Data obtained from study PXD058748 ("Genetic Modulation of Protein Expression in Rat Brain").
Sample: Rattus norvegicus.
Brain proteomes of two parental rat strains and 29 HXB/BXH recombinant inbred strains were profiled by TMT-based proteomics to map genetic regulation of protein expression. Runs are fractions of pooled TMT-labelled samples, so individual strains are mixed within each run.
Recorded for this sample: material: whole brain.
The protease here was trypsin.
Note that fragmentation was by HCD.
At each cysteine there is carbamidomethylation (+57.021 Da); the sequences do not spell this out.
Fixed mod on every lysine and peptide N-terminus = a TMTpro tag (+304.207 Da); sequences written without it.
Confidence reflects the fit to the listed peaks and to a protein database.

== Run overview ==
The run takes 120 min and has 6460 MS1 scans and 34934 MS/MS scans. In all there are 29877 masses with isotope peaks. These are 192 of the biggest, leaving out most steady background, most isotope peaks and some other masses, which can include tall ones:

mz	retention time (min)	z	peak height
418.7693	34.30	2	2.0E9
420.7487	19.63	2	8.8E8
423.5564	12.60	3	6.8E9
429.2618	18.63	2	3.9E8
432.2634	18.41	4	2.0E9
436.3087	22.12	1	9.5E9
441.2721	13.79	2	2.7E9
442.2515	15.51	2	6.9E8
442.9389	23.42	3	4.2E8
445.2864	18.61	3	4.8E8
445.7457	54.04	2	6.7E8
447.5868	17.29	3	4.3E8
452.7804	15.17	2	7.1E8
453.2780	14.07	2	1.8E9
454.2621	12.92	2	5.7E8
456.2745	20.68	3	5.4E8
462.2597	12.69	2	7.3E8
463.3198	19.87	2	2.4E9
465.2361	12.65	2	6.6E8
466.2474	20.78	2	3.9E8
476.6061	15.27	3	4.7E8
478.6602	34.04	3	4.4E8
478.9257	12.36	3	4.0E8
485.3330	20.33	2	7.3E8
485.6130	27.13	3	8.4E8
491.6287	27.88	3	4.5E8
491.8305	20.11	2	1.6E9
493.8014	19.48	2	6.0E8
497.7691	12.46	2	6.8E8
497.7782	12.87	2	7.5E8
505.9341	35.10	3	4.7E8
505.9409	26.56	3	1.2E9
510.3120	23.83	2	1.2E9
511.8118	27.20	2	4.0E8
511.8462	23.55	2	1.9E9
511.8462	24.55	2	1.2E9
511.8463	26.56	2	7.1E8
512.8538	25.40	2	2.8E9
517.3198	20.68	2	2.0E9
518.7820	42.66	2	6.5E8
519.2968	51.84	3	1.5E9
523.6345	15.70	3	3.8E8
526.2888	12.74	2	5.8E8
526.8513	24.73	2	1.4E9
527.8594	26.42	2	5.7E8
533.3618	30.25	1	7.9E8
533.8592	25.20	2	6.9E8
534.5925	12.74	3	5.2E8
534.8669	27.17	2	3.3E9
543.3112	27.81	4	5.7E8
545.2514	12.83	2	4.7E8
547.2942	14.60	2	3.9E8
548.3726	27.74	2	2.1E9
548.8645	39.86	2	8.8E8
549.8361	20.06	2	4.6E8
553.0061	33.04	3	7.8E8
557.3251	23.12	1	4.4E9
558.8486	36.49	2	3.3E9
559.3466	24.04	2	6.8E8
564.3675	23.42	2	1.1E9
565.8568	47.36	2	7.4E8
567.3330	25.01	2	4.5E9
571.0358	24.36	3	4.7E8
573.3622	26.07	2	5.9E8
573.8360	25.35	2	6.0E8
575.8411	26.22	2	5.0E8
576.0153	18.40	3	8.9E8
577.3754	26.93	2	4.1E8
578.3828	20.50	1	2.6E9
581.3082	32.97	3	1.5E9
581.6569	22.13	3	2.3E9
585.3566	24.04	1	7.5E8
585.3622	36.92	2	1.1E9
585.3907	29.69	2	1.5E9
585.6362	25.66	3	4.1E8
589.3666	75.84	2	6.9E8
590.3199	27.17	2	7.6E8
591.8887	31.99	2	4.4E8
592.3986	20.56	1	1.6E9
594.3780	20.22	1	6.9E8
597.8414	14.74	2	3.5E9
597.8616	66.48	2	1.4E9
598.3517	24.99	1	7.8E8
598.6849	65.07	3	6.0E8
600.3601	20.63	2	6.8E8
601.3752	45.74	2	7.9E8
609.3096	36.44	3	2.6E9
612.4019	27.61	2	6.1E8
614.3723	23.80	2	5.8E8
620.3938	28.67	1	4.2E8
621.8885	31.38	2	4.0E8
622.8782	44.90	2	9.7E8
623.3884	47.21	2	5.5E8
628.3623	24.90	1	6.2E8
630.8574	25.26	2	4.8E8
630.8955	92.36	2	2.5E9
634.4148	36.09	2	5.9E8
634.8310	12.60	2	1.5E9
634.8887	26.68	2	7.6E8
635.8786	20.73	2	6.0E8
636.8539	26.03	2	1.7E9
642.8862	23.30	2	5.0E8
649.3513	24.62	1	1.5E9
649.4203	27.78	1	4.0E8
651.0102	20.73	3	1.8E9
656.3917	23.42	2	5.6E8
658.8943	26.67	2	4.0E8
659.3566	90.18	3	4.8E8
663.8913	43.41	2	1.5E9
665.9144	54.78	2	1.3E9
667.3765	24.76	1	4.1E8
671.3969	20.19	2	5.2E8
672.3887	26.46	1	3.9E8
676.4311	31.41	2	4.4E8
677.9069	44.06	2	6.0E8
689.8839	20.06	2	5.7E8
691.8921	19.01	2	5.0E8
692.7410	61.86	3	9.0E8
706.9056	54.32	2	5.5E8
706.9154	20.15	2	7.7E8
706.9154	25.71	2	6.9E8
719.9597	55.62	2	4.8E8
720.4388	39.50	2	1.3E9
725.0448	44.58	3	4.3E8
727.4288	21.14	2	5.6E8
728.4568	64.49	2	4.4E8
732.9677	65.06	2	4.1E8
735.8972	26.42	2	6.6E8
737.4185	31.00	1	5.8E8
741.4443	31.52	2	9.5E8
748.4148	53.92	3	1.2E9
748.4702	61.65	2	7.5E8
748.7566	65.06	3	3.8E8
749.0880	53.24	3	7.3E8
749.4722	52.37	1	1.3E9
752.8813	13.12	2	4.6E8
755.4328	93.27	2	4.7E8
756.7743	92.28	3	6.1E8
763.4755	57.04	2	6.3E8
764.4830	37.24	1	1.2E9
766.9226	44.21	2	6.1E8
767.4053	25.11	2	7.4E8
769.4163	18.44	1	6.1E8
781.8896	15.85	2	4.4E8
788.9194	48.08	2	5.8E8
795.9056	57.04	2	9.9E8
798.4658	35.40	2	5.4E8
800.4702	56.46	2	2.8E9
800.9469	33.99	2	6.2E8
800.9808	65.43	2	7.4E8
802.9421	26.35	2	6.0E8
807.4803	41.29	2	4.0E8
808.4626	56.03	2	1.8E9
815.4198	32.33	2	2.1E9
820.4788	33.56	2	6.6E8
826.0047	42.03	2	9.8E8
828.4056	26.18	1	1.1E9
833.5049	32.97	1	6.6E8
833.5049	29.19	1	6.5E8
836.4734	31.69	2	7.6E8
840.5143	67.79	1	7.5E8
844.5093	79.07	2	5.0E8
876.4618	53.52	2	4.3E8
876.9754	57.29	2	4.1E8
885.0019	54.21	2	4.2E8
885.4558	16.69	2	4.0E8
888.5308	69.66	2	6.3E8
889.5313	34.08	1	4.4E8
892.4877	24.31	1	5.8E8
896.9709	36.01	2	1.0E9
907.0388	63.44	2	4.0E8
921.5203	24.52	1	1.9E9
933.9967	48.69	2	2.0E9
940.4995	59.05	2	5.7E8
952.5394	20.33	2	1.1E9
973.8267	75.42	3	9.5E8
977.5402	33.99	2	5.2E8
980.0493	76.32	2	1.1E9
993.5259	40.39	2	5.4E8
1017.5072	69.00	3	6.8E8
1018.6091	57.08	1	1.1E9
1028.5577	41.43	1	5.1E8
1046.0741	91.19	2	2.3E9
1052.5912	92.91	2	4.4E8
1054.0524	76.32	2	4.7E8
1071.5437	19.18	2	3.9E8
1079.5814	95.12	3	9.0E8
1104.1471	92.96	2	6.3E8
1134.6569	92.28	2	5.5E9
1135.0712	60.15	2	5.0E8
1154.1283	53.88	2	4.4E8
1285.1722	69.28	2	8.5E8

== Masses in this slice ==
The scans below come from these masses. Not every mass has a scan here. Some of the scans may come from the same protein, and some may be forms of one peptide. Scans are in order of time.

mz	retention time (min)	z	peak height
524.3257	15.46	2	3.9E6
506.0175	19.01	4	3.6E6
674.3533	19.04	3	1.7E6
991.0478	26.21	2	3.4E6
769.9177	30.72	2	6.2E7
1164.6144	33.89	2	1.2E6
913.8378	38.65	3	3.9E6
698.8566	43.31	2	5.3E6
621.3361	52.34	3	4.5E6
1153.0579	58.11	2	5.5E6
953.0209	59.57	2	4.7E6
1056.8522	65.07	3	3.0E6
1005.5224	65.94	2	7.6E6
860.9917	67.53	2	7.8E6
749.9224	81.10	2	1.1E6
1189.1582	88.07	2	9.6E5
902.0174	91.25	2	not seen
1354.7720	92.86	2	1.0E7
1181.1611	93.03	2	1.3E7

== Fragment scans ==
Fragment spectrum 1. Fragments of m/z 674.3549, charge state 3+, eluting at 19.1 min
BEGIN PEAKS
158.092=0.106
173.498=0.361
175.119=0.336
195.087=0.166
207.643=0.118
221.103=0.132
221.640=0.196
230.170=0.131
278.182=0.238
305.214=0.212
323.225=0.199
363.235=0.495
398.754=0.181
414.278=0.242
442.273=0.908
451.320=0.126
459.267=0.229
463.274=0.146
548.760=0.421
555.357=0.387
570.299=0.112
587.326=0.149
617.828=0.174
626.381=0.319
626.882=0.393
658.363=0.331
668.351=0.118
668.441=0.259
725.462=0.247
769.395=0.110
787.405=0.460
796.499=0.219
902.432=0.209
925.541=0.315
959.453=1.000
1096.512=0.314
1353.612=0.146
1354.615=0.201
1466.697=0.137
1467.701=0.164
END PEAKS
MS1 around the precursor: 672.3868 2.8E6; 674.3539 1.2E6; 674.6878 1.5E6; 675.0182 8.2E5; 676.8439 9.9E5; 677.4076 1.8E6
Peak labels:
- y1 +R, 175.119
- y5, 459.267
- y6 +Q, 587.326
- y7 +A, 658.363
- y8 +E, 787.405
- y9 +D, 902.432
- y10 +G, 959.453
- y11 +H, 1096.512
- y11++, 548.760
- y14 +GAE, 1353.612
- y15 +L, 1466.697
- b1 +H, 442.273
- b1++, 221.640
- b2 +L, 555.357
- b2++, 278.182
- b3 +L, 668.441
- b4 +G, 725.462
- b4++, 363.235
- b5 +A, 796.499
- b5++, 398.754
- b6 +E, 925.541
- b6++, 463.274
- b9++ +HGD, 617.828
- y1-NH3, 158.092
- y6-NH3, 570.299
- y8-H2O, 769.395
- a1, 414.278
- p-H2O+++, 668.351
- HG internal, 195.087
- tag ion, 305.214
- y14 isotope, 1354.615
- y15 isotope, 1467.701
Suggested sequence: HLLGAEHGDEAQGGGLR
How sure: almost certain, 99%
Protein: WD repeat-containing protein 18 (Wdr18, Q499N3)

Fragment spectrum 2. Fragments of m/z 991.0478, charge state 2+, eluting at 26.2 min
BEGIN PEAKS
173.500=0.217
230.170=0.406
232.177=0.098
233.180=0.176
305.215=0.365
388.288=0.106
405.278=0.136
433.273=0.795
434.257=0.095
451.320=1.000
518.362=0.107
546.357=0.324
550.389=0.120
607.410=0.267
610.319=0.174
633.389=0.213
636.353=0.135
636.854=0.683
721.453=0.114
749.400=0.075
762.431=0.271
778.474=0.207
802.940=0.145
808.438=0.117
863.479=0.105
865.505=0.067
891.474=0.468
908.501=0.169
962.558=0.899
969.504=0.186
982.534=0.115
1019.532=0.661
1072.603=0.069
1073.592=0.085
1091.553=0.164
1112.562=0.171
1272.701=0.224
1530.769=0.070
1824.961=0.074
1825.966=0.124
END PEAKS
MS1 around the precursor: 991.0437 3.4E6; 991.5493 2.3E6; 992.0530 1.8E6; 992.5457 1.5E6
Peak labels:
- y1 +K, 451.320
- y2 +V, 550.389
- y3 +G, 607.410
- y4 +N, 721.453
- y5 +G, 778.474
- y6 +S, 865.505
- y7 +P, 962.558
- b1 +Q, 433.273
- b2 +L, 546.357
- b3 +S, 633.389
- b4 +E, 762.431
- b5 +E, 891.474
- b6 +Q, 1019.532
- b12, 1530.769
- y8-H2O, 1072.603
- y8-NH3, 1073.592
- a1, 405.278
- a2, 518.362
- a5, 863.479
- p-NH3++, 982.534
- tag ion, 305.215
Suggested sequence: QLSEEQPSGNGVK
How sure: almost certain, 99%
Protein: mRNA (2'-O-methyladenosine-N(6)-)-methyltransferase (Pcif1, A6JXC6)

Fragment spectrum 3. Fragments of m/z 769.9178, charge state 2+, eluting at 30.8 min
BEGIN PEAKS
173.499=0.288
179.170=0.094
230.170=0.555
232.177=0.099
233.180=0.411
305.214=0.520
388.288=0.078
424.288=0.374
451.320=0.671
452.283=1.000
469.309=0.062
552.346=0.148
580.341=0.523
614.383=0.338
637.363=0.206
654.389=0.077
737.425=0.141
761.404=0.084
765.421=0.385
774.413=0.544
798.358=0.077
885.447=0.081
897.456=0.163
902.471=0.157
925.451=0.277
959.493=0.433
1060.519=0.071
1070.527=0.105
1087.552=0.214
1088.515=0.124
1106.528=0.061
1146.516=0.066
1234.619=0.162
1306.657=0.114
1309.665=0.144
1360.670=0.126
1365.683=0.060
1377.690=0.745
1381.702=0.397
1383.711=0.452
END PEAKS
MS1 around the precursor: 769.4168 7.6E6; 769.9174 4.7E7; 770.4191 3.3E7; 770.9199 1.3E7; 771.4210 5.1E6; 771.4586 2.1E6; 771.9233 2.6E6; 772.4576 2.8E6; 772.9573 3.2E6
Peak labels:
- y1 +K, 451.320
- y2 +Y, 614.383
- y3 +C, 774.413
- y4 +Q, 902.471
- y5 +G, 959.493
- y6 +Q, 1087.552
- b1 +F, 452.283
- b2 +Q, 580.341
- b3 +G, 637.363
- b4 +Q, 765.421
- b5 +C, 925.451
- b6 +Y, 1088.515
- y4-NH3, 885.447
- y6-NH3, 1070.527
- a1, 424.288
- a2, 552.346
- a4, 737.425
- a5, 897.456
- a6, 1060.519
- p-NH3++, 761.404
- tag ion, 305.214
Suggested sequence: FQGQCYK
How sure: almost certain, 99%
Protein: Versican core protein (Fragments) (Vcan, Q9ERB4)

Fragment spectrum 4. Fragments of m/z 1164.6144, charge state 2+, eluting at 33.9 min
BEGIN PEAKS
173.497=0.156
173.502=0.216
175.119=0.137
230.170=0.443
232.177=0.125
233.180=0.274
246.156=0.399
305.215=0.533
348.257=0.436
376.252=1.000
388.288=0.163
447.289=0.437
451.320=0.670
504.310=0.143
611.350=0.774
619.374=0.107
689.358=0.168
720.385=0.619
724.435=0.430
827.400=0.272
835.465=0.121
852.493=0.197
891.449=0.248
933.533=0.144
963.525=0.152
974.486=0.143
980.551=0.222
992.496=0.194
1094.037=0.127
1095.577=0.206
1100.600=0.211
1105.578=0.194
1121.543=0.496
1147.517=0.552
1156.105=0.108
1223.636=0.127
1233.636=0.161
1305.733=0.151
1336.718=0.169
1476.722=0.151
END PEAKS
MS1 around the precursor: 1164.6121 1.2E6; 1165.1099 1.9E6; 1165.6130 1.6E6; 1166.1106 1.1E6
Peak labels:
- y1 +K, 451.320
- y2 +C, 611.350
- y3 +L, 724.435
- y4 +Q, 852.493
- y5 +Q, 980.551
- y6 +D, 1095.577
- y7 +Q, 1223.636
- y8 +L, 1336.718
- b1 +A, 376.252
- b2 +A, 447.289
- b3 +G, 504.310
- b5 +TD, 720.385
- b7 +GN, 891.449
- b8 +T, 992.496
- b9 +L, 1105.578
- b10 +Q, 1233.636
- b12 +DQ, 1476.722
- y4-NH3, 835.465
- y5-NH3, 963.525
- b8-H2O, 974.486
- a1, 348.257
- p-NH3++, 1156.105
- tag ion, 305.215
Suggested sequence: AAGTDGNTLQDQQLCK
How sure: almost certain, 99%
Protein: ArfGAP with RhoGAP domain, ankyrin repeat and PH domain 2 (Arap2, A0ABK0LIB6)

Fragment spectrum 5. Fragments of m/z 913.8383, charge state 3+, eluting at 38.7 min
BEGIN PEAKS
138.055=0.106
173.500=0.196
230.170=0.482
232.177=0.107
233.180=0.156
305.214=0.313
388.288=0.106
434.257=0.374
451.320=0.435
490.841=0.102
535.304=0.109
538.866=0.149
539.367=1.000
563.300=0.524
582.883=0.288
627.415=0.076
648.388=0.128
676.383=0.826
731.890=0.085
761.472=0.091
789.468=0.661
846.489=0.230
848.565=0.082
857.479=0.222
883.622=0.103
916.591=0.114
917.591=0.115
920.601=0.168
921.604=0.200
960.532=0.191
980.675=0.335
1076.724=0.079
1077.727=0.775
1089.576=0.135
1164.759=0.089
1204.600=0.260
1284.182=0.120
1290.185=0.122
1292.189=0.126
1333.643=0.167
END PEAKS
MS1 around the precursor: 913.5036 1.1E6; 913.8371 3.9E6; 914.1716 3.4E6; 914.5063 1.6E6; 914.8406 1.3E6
Peak labels:
- y1 +K, 451.320
- y2 +K, 883.622
- y3 +P, 980.675
- y3++, 490.841
- y4 +P, 1077.727
- y4++, 539.367
- y5 +S, 1164.759
- y5++, 582.883
- b1 +E, 434.257
- b2 +E, 563.300
- b3 +L, 676.383
- b4 +L, 789.468
- b5 +G, 846.489
- b6 +N, 960.532
- b7 +E, 1089.576
- b8 +D, 1204.600
- b9 +E, 1333.643
- a2, 535.304
- a3, 648.388
- a4, 761.472
- PPK internal, 627.415
- tag ion, 305.214
Suggested sequence: EELLGNEDEQNSPPKK
How sure: almost certain, 99%
Protein: Sister chromatid cohesion protein PDS5 homolog B (Pds5b, Q6TRW4)

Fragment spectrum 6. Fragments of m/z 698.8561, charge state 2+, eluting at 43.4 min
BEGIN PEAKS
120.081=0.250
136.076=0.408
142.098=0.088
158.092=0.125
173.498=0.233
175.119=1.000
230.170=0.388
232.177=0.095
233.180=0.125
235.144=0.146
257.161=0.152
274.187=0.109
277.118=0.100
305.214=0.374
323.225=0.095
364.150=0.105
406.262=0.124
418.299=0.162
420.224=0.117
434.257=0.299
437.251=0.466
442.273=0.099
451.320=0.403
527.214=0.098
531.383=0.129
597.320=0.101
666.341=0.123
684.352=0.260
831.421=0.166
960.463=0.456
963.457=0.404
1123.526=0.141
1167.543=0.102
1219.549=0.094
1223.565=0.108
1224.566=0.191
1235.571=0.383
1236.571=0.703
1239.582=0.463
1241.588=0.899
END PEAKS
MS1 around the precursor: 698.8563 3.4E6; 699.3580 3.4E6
Peak labels:
- y1 +R, 175.119
- y2 +V, 274.187
- y3 +Y, 437.251
- y7, 963.457
- b1 +E, 434.257
- b2 +Y, 597.320
- b3 +S, 684.352
- b4 +F, 831.421
- b5 +E, 960.463
- b6 +Y, 1123.526
- y1-NH3, 158.092
- y2-NH3, 257.161
- y3-NH3, 420.224
- b3-H2O, 666.341
- a1, 406.262
- FE internal, 277.118
- SFE internal, 364.150
- YSFE internal, 527.214
- F immonium, 120.081
- Y immonium, 136.076
- tag ion, 305.214
Suggested sequence: EYSFEYVR
How sure: almost certain, 99%
Protein: Volume-regulated anion channel subunit LRRC8C (Lrrc8c, Q498T9)

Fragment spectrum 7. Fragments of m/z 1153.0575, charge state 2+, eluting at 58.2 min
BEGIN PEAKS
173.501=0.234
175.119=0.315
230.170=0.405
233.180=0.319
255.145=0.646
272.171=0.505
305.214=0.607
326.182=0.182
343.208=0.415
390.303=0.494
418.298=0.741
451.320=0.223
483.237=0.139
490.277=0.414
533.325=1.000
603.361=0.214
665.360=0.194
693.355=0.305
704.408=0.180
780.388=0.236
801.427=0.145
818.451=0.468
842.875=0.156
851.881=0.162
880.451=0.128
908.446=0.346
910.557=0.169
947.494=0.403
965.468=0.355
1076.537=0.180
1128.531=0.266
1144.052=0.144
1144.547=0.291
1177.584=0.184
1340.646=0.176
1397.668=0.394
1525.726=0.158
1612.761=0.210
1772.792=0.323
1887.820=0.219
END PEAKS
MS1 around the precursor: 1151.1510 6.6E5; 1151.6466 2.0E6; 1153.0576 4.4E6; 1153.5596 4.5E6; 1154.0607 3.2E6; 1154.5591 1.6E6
Peak labels:
- y1 +R, 175.119
- y2 +P, 272.171
- y3 +A, 343.208
- y4 +F, 490.277
- y5 +I, 603.361
- y6 +T, 704.408
- y7 +N, 818.451
- y8 +E, 947.494
- y9 +E, 1076.537
- y10 +T, 1177.584
- y11 +Y, 1340.646
- y12 +G, 1397.668
- y13 +Q, 1525.726
- y14 +S, 1612.761
- y15 +C, 1772.792
- y16 +D, 1887.820
- b1 +L, 418.298
- b2 +D, 533.325
- b3 +C, 693.355
- b4 +S, 780.388
- b5 +Q, 908.446
- b6 +G, 965.468
- b7 +Y, 1128.531
- y2-NH3, 255.145
- y3-NH3, 326.182
- y7-NH3, 801.427
- a1, 390.303
- a3, 665.360
- a5, 880.451
- p-H2O++, 1144.052
- p-NH3++, 1144.547
- tag ion, 305.214
Suggested sequence: LDCSQGYTEENTIFAPR
How sure: almost certain, 99%
Protein: RGD1562502 protein (RGD1562502, B2RYV5)

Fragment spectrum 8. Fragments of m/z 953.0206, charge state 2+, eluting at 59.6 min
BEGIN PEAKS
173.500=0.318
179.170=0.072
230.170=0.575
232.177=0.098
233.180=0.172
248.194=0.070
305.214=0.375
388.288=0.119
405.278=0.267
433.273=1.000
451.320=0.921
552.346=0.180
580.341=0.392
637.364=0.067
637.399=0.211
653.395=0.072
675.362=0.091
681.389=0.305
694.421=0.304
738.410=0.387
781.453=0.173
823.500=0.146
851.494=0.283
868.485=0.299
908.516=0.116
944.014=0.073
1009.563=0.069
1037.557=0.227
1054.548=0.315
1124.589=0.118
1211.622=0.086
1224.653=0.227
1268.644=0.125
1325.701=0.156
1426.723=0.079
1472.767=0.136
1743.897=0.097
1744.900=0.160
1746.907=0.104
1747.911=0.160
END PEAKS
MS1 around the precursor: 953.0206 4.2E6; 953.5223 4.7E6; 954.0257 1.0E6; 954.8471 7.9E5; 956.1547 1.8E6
Peak labels:
- y1 +K, 451.320
- y2 +W, 637.399
- y3 +G, 694.421
- y4 +S, 781.453
- y5 +S, 868.485
- y7 +GE, 1054.548
- y9 +GL, 1224.653
- y10 +T, 1325.701
- y11 +F, 1472.767
- b1 +Q, 433.273
- b2 +F, 580.341
- b3 +T, 681.389
- b4 +G, 738.410
- b5 +L, 851.494
- b6 +G, 908.516
- b7 +E, 1037.557
- b8 +S, 1124.589
- b9 +S, 1211.622
- b10 +G, 1268.644
- a1, 405.278
- a2, 552.346
- a3, 653.395
- a5, 823.500
- a7, 1009.563
- p-H2O++, 944.014
- tag ion, 305.214
Suggested sequence: QFTGLGESSGWK
How sure: almost certain, 99%
Protein: Palmitoyl thioesterase CPT1C (Cpt1c, F1LN46)

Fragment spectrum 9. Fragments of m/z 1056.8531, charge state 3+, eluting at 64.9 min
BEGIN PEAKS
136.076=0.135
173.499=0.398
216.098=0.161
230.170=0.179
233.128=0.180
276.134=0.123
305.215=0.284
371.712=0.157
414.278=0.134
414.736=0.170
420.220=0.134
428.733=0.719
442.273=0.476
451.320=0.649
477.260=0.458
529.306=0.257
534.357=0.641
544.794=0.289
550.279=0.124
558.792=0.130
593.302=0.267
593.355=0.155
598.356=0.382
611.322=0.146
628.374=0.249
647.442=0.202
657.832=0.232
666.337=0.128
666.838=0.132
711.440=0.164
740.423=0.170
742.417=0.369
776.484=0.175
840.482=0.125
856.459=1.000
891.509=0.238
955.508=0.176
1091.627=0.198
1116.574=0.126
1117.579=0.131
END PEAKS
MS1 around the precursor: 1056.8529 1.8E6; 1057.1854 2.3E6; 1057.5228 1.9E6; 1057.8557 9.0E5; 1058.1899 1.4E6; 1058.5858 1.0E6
Peak labels:
- y1 +K, 451.320
- y2 +M[+15.9949], 598.356
- y3 +I, 711.440
- y4 +E, 840.482
- y5 +D, 955.508
- b1 +H, 442.273
- b2 +S, 529.306
- b3 +V, 628.374
- b4 +N, 742.417
- b4++, 371.712
- b5 +N, 856.459
- b5++, 428.733
- b6++ +P, 477.260
- b7 +Y, 1116.574
- b7++, 558.792
- b9++ +SQ, 666.337
- y2-CH4SO, 534.357
- y3-CH4SO, 647.442
- y4-CH4SO, 776.484
- y5-CH4SO, 891.509
- y7-CH4SO, 1091.627
- b5-NH3++, 420.220
- b7-NH3++, 550.279
- b8-H2O++, 593.302
- a1, 414.278
- SQ internal, 216.098
- QF internal, 276.134
- Y immonium, 136.076
- tag ion, 305.215
- b9++ isotope, 666.838
- b7 isotope, 1117.579
Suggested sequence: HSVNNPYSQFQDEYSLDEIM[+15.9949]K
How sure: almost certain, 99%
Protein: Sterol carrier protein 2 (Scp2, P11915)

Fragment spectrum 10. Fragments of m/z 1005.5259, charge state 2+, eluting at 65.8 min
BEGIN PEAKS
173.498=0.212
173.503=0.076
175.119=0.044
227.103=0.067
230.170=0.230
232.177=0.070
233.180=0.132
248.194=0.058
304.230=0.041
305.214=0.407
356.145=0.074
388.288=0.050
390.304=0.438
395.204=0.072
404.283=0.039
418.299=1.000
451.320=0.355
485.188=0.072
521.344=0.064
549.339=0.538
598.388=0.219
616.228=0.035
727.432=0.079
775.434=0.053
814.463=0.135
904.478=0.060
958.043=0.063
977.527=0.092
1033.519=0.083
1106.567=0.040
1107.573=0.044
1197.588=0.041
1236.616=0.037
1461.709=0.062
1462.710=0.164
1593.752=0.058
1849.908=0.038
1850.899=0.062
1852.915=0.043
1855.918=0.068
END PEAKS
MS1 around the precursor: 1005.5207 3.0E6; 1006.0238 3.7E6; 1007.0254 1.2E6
Peak labels:
- y1 +K, 451.320
- y2 +F, 598.388
- y3 +E, 727.432
- y4 +S, 814.463
- y5 +Y, 977.527
- y6 +E, 1106.567
- y9 +PEE, 1461.709
- b1 +I, 418.299
- b2 +M, 549.339
- b4 +PE, 775.434
- b5 +E, 904.478
- b6 +E, 1033.519
- a1, 390.304
- a2, 521.344
- PE internal, 227.103
- PEE internal, 356.145
- PEEE internal, 485.188
- tag ion, 305.214
- y6 isotope, 1107.573
Suggested sequence: IMPEEEYSEFK
How sure: almost certain, 99%
Protein: Ras GTPase-activating protein 1 (Rasa1, P50904)

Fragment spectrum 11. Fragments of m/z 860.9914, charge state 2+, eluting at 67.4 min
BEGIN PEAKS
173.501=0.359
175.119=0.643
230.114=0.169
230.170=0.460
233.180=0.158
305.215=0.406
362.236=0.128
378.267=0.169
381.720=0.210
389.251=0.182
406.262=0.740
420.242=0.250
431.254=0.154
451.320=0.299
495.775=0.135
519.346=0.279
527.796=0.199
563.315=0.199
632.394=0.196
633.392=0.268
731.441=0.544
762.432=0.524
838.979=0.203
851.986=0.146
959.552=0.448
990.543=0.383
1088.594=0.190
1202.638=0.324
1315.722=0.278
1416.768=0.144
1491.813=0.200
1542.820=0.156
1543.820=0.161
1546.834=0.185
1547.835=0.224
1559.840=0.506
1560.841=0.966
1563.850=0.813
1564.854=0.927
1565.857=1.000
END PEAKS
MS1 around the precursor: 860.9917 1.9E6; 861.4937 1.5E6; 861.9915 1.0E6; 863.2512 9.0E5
Peak labels:
- y1 +R, 175.119
- y3 +LT, 389.251
- y6 +TQI, 731.441
- y8 +VE, 959.552
- y9 +E, 1088.594
- y10 +N, 1202.638
- y11 +I, 1315.722
- b1 +T, 406.262
- b2 +I, 519.346
- b3 +N, 633.392
- b4 +E, 762.432
- b6 +VE, 990.543
- a1, 378.267
- p-H2O++, 851.986
- tag ion, 305.215
Suggested sequence: TINEVETQILTR
How sure: almost certain, 99%
Protein: Actinin alpha 2 (Actn2, A0A8I6ARF4)

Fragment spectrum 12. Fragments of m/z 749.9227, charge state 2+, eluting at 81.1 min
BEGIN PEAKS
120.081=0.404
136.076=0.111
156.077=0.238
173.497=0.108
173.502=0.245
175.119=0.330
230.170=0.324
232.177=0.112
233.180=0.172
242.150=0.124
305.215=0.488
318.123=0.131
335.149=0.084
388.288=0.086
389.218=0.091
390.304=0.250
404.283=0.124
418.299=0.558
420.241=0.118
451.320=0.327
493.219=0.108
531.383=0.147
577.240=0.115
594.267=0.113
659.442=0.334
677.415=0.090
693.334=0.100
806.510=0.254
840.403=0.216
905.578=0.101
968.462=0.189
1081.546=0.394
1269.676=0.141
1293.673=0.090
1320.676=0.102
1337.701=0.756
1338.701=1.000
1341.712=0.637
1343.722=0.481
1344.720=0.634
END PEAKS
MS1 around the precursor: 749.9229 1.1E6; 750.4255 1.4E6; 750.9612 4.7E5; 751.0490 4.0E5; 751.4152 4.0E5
Peak labels:
- y1 +R, 175.119
- y2 +C, 335.149
- y4 +GT, 493.219
- y5 +T, 594.267
- y6 +V, 693.334
- y7 +F, 840.403
- y8 +Q, 968.462
- y9 +L, 1081.546
- b1 +L, 418.299
- b2 +L, 531.383
- b3 +Q, 659.442
- b4 +F, 806.510
- b5 +V, 905.578
- y2-NH3, 318.123
- y5-NH3, 577.240
- a1, 390.304
- LQF internal, 389.218
- F immonium, 120.081
- tag ion, 305.215
Suggested sequence: LLQFVTGTCR
How sure: almost certain, 99%
Protein: NEDD4-like E3 ubiquitin-protein ligase WWP1 (Wwp1, F7FIK1)

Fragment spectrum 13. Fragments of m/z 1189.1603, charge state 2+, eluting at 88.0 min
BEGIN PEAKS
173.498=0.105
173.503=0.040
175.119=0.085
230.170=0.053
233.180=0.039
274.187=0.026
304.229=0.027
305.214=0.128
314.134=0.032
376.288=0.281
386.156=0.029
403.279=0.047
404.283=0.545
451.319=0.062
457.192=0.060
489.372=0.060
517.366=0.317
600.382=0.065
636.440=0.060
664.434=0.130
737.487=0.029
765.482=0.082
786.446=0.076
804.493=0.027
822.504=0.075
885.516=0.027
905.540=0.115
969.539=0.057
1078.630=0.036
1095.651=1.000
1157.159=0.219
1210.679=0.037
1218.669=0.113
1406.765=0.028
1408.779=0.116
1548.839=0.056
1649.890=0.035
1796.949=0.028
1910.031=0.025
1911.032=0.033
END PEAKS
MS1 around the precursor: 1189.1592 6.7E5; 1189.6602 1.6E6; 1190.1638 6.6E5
Peak labels:
- y1 +R, 175.119
- y2 +V, 274.187
- y5 +QVV, 600.382
- y7 +GE, 786.446
- y8 +V, 885.516
- y10 +PL, 1095.651
- y11 +D, 1210.679
- y13 +PT, 1408.779
- b1 +V, 404.283
- b2 +I, 517.366
- b3 +F, 664.434
- b4 +T, 765.482
- b5 +G, 822.504
- b6 +M[+15.9949], 969.539
- y10-NH3, 1078.630
- y15-CH4SO, 1548.839
- y16-CH4SO, 1649.890
- y17-CH4SO, 1796.949
- y18-CH4SO, 1910.031
- b5-H2O, 804.493
- b6-CH4SO, 905.540
- b9-CH4SO, 1218.669
- a1, 376.288
- a2, 489.372
- a3, 636.440
- a4, 737.487
- p-CH4SO++, 1157.159
- PTD internal, 314.134
- tag ion, 305.214
- y18-CH4SO isotope, 1911.032
Suggested sequence: VIFTGM[+15.9949]PTDPLVGEQVVVR
How sure: almost certain, 99%
Protein: SET binding factor 1 (Sbf1, M0RAP5)

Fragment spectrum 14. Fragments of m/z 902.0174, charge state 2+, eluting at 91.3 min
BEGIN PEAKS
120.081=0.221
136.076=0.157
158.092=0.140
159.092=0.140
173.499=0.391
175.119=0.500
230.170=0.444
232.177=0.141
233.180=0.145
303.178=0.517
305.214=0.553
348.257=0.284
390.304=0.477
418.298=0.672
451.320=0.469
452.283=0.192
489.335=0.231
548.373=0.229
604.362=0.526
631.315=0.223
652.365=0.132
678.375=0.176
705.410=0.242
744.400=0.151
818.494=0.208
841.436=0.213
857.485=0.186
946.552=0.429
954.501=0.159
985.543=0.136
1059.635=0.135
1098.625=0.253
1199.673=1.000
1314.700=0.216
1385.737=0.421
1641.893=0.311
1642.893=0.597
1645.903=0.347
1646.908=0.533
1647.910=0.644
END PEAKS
Peak labels:
- y1 +R, 175.119
- y3 +GA, 303.178
- y6 +AQE, 631.315
- y7 +L, 744.400
- y8 +I, 857.485
- y9 +Q, 985.543
- y10 +L, 1098.625
- y11 +T, 1199.673
- y12 +D, 1314.700
- y13 +A, 1385.737
- b1 +L, 418.298
- b2 +A, 489.335
- b3 +D, 604.362
- b4 +T, 705.410
- b5 +L, 818.494
- b6 +Q, 946.552
- b7 +I, 1059.635
- y1-NH3, 158.092
- a1, 390.304
- tag ion, 305.214
Suggested sequence: LADTLQILAQEGAR
How sure: almost certain, 99%
Protein: Glutathione hydrolase 1 proenzyme (Ggt1, P07314)

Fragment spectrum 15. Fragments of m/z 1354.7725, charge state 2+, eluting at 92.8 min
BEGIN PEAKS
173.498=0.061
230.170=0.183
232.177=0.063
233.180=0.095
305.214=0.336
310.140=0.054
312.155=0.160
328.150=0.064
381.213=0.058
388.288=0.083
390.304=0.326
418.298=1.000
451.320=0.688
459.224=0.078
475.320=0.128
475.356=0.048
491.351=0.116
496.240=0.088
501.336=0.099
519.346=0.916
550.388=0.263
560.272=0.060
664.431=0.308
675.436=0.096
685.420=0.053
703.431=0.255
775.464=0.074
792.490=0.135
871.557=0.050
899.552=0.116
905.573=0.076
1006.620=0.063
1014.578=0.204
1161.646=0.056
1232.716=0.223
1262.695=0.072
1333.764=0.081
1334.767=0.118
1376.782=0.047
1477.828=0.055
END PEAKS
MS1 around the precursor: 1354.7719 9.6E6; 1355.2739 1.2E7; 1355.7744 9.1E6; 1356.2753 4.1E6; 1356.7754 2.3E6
Peak labels:
- y1 +K, 451.320
- y2 +V, 550.388
- y3 +N, 664.431
- y4 +Q, 792.490
- y5 +L, 905.573
- y6 +T, 1006.620
- y8 +PE, 1232.716
- y9 +T, 1333.764
- b1 +L, 418.298
- b2 +T, 519.346
- b4 +PS, 703.431
- b6 +PV, 899.552
- b7 +D, 1014.578
- b8 +F, 1161.646
- b9 +T, 1262.695
- y4-NH3, 775.464
- b2-H2O, 501.336
- b4-H2O, 685.420
- a1, 390.304
- a2, 491.351
- a4, 675.436
- a6, 871.557
- TPE-H2O internal, 310.140
- PVD internal, 312.155
- TPE internal, 328.150
- PSPV internal, 381.213
- PVDF internal, 459.224
- PSPVD internal, 496.240
- PVDFT internal, 560.272
- tag ion, 305.214
- y9 isotope, 1334.767
Suggested sequence: LTPSPVDFTITPETLQNVK
How sure: almost certain, 99%
Protein: Vacuolar protein sorting-associated protein 26C (Vps26c, A0A8I6A9V7)

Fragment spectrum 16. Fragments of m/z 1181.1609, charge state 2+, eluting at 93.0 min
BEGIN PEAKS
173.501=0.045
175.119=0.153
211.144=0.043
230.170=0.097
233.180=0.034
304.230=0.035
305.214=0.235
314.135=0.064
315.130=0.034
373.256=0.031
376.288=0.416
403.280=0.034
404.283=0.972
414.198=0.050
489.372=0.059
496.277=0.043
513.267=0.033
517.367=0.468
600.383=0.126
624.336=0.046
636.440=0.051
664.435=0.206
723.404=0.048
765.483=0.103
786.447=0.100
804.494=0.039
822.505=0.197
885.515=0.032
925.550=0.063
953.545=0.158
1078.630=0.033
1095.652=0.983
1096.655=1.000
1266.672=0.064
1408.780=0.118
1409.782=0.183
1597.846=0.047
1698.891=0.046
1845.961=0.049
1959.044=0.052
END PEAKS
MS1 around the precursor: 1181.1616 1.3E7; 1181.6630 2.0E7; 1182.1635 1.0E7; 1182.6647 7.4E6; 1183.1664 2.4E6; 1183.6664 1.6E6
Against scan 13, the neutral mass is about 16.00 Da lighter. Recurring here: that scan's b4, b5, y1, y5, y7, y8, y10 and y13. Shifted by that mass: scan 13's b6 to 953.545.
Peak labels:
- y1 +R, 175.119
- y3 +VV, 373.256
- y5 +QV, 600.383
- y7 +GE, 786.447
- y8 +V, 885.515
- y10 +PL, 1095.652
- y13 +PTD, 1408.780
- b1 +V, 404.283
- b2 +I, 517.367
- b3 +F, 664.435
- b4 +T, 765.483
- b5 +G, 822.505
- b6 +M, 953.545
- b9 +PTD, 1266.672
- y10-NH3, 1078.630
- b5-H2O, 804.494
- a1, 376.288
- a2, 489.372
- a3, 636.440
- a6, 925.550
- PL internal, 211.144
- PTD internal, 314.135
- GEQ internal, 315.130
- VGEQ internal, 414.198
- PLVGE internal, 496.277
- PLVGEQ internal, 624.336
- tag ion, 305.214
- y10 isotope, 1096.655
- y13 isotope, 1409.782
Suggested sequence: VIFTGMPTDPLVGEQVVVR
How sure: almost certain, 99%
Protein: SET binding factor 1 (Sbf1, M0RAP5)

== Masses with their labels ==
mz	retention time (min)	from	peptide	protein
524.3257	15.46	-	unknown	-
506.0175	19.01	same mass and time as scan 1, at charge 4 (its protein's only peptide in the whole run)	HLLGAEHGDEAQGGGLR	Wdr18 (rests on one peptide)
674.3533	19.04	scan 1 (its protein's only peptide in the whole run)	HLLGAEHGDEAQGGGLR	Wdr18 (rests on one peptide)
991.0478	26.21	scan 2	QLSEEQPSGNGVK	Pcif1
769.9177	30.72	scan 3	FQGQCYK	Vcan
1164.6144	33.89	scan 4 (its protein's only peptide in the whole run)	AAGTDGNTLQDQQLCK	Arap2 (rests on one peptide)
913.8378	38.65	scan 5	EELLGNEDEQNSPPKK	Pds5b
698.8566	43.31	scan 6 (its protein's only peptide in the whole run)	EYSFEYVR	Lrrc8c (rests on one peptide)
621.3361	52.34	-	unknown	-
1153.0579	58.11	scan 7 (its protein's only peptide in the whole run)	LDCSQGYTEENTIFAPR	RGD1562502 protein (B2RYV5) (rests on one peptide)
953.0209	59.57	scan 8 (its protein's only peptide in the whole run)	QFTGLGESSGWK	Cpt1c (rests on one peptide)
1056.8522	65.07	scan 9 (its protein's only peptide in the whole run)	HSVNNPYSQFQDEYSLDEIM[+15.9949]K	Scp2 (rests on one peptide)
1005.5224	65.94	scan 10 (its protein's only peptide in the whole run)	IMPEEEYSEFK	Rasa1 (rests on one peptide)
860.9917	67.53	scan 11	TINEVETQILTR	Actn2
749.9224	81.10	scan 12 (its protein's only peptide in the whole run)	LLQFVTGTCR	Wwp1 (rests on one peptide)
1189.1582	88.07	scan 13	VIFTGM[+15.9949]PTDPLVGEQVVVR	Sbf1
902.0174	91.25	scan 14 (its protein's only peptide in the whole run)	LADTLQILAQEGAR	Ggt1 (rests on one peptide)
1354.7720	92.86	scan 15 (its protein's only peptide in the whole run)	LTPSPVDFTITPETLQNVK	Vps26c (rests on one peptide)
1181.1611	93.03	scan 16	VIFTGMPTDPLVGEQVVVR	Sbf1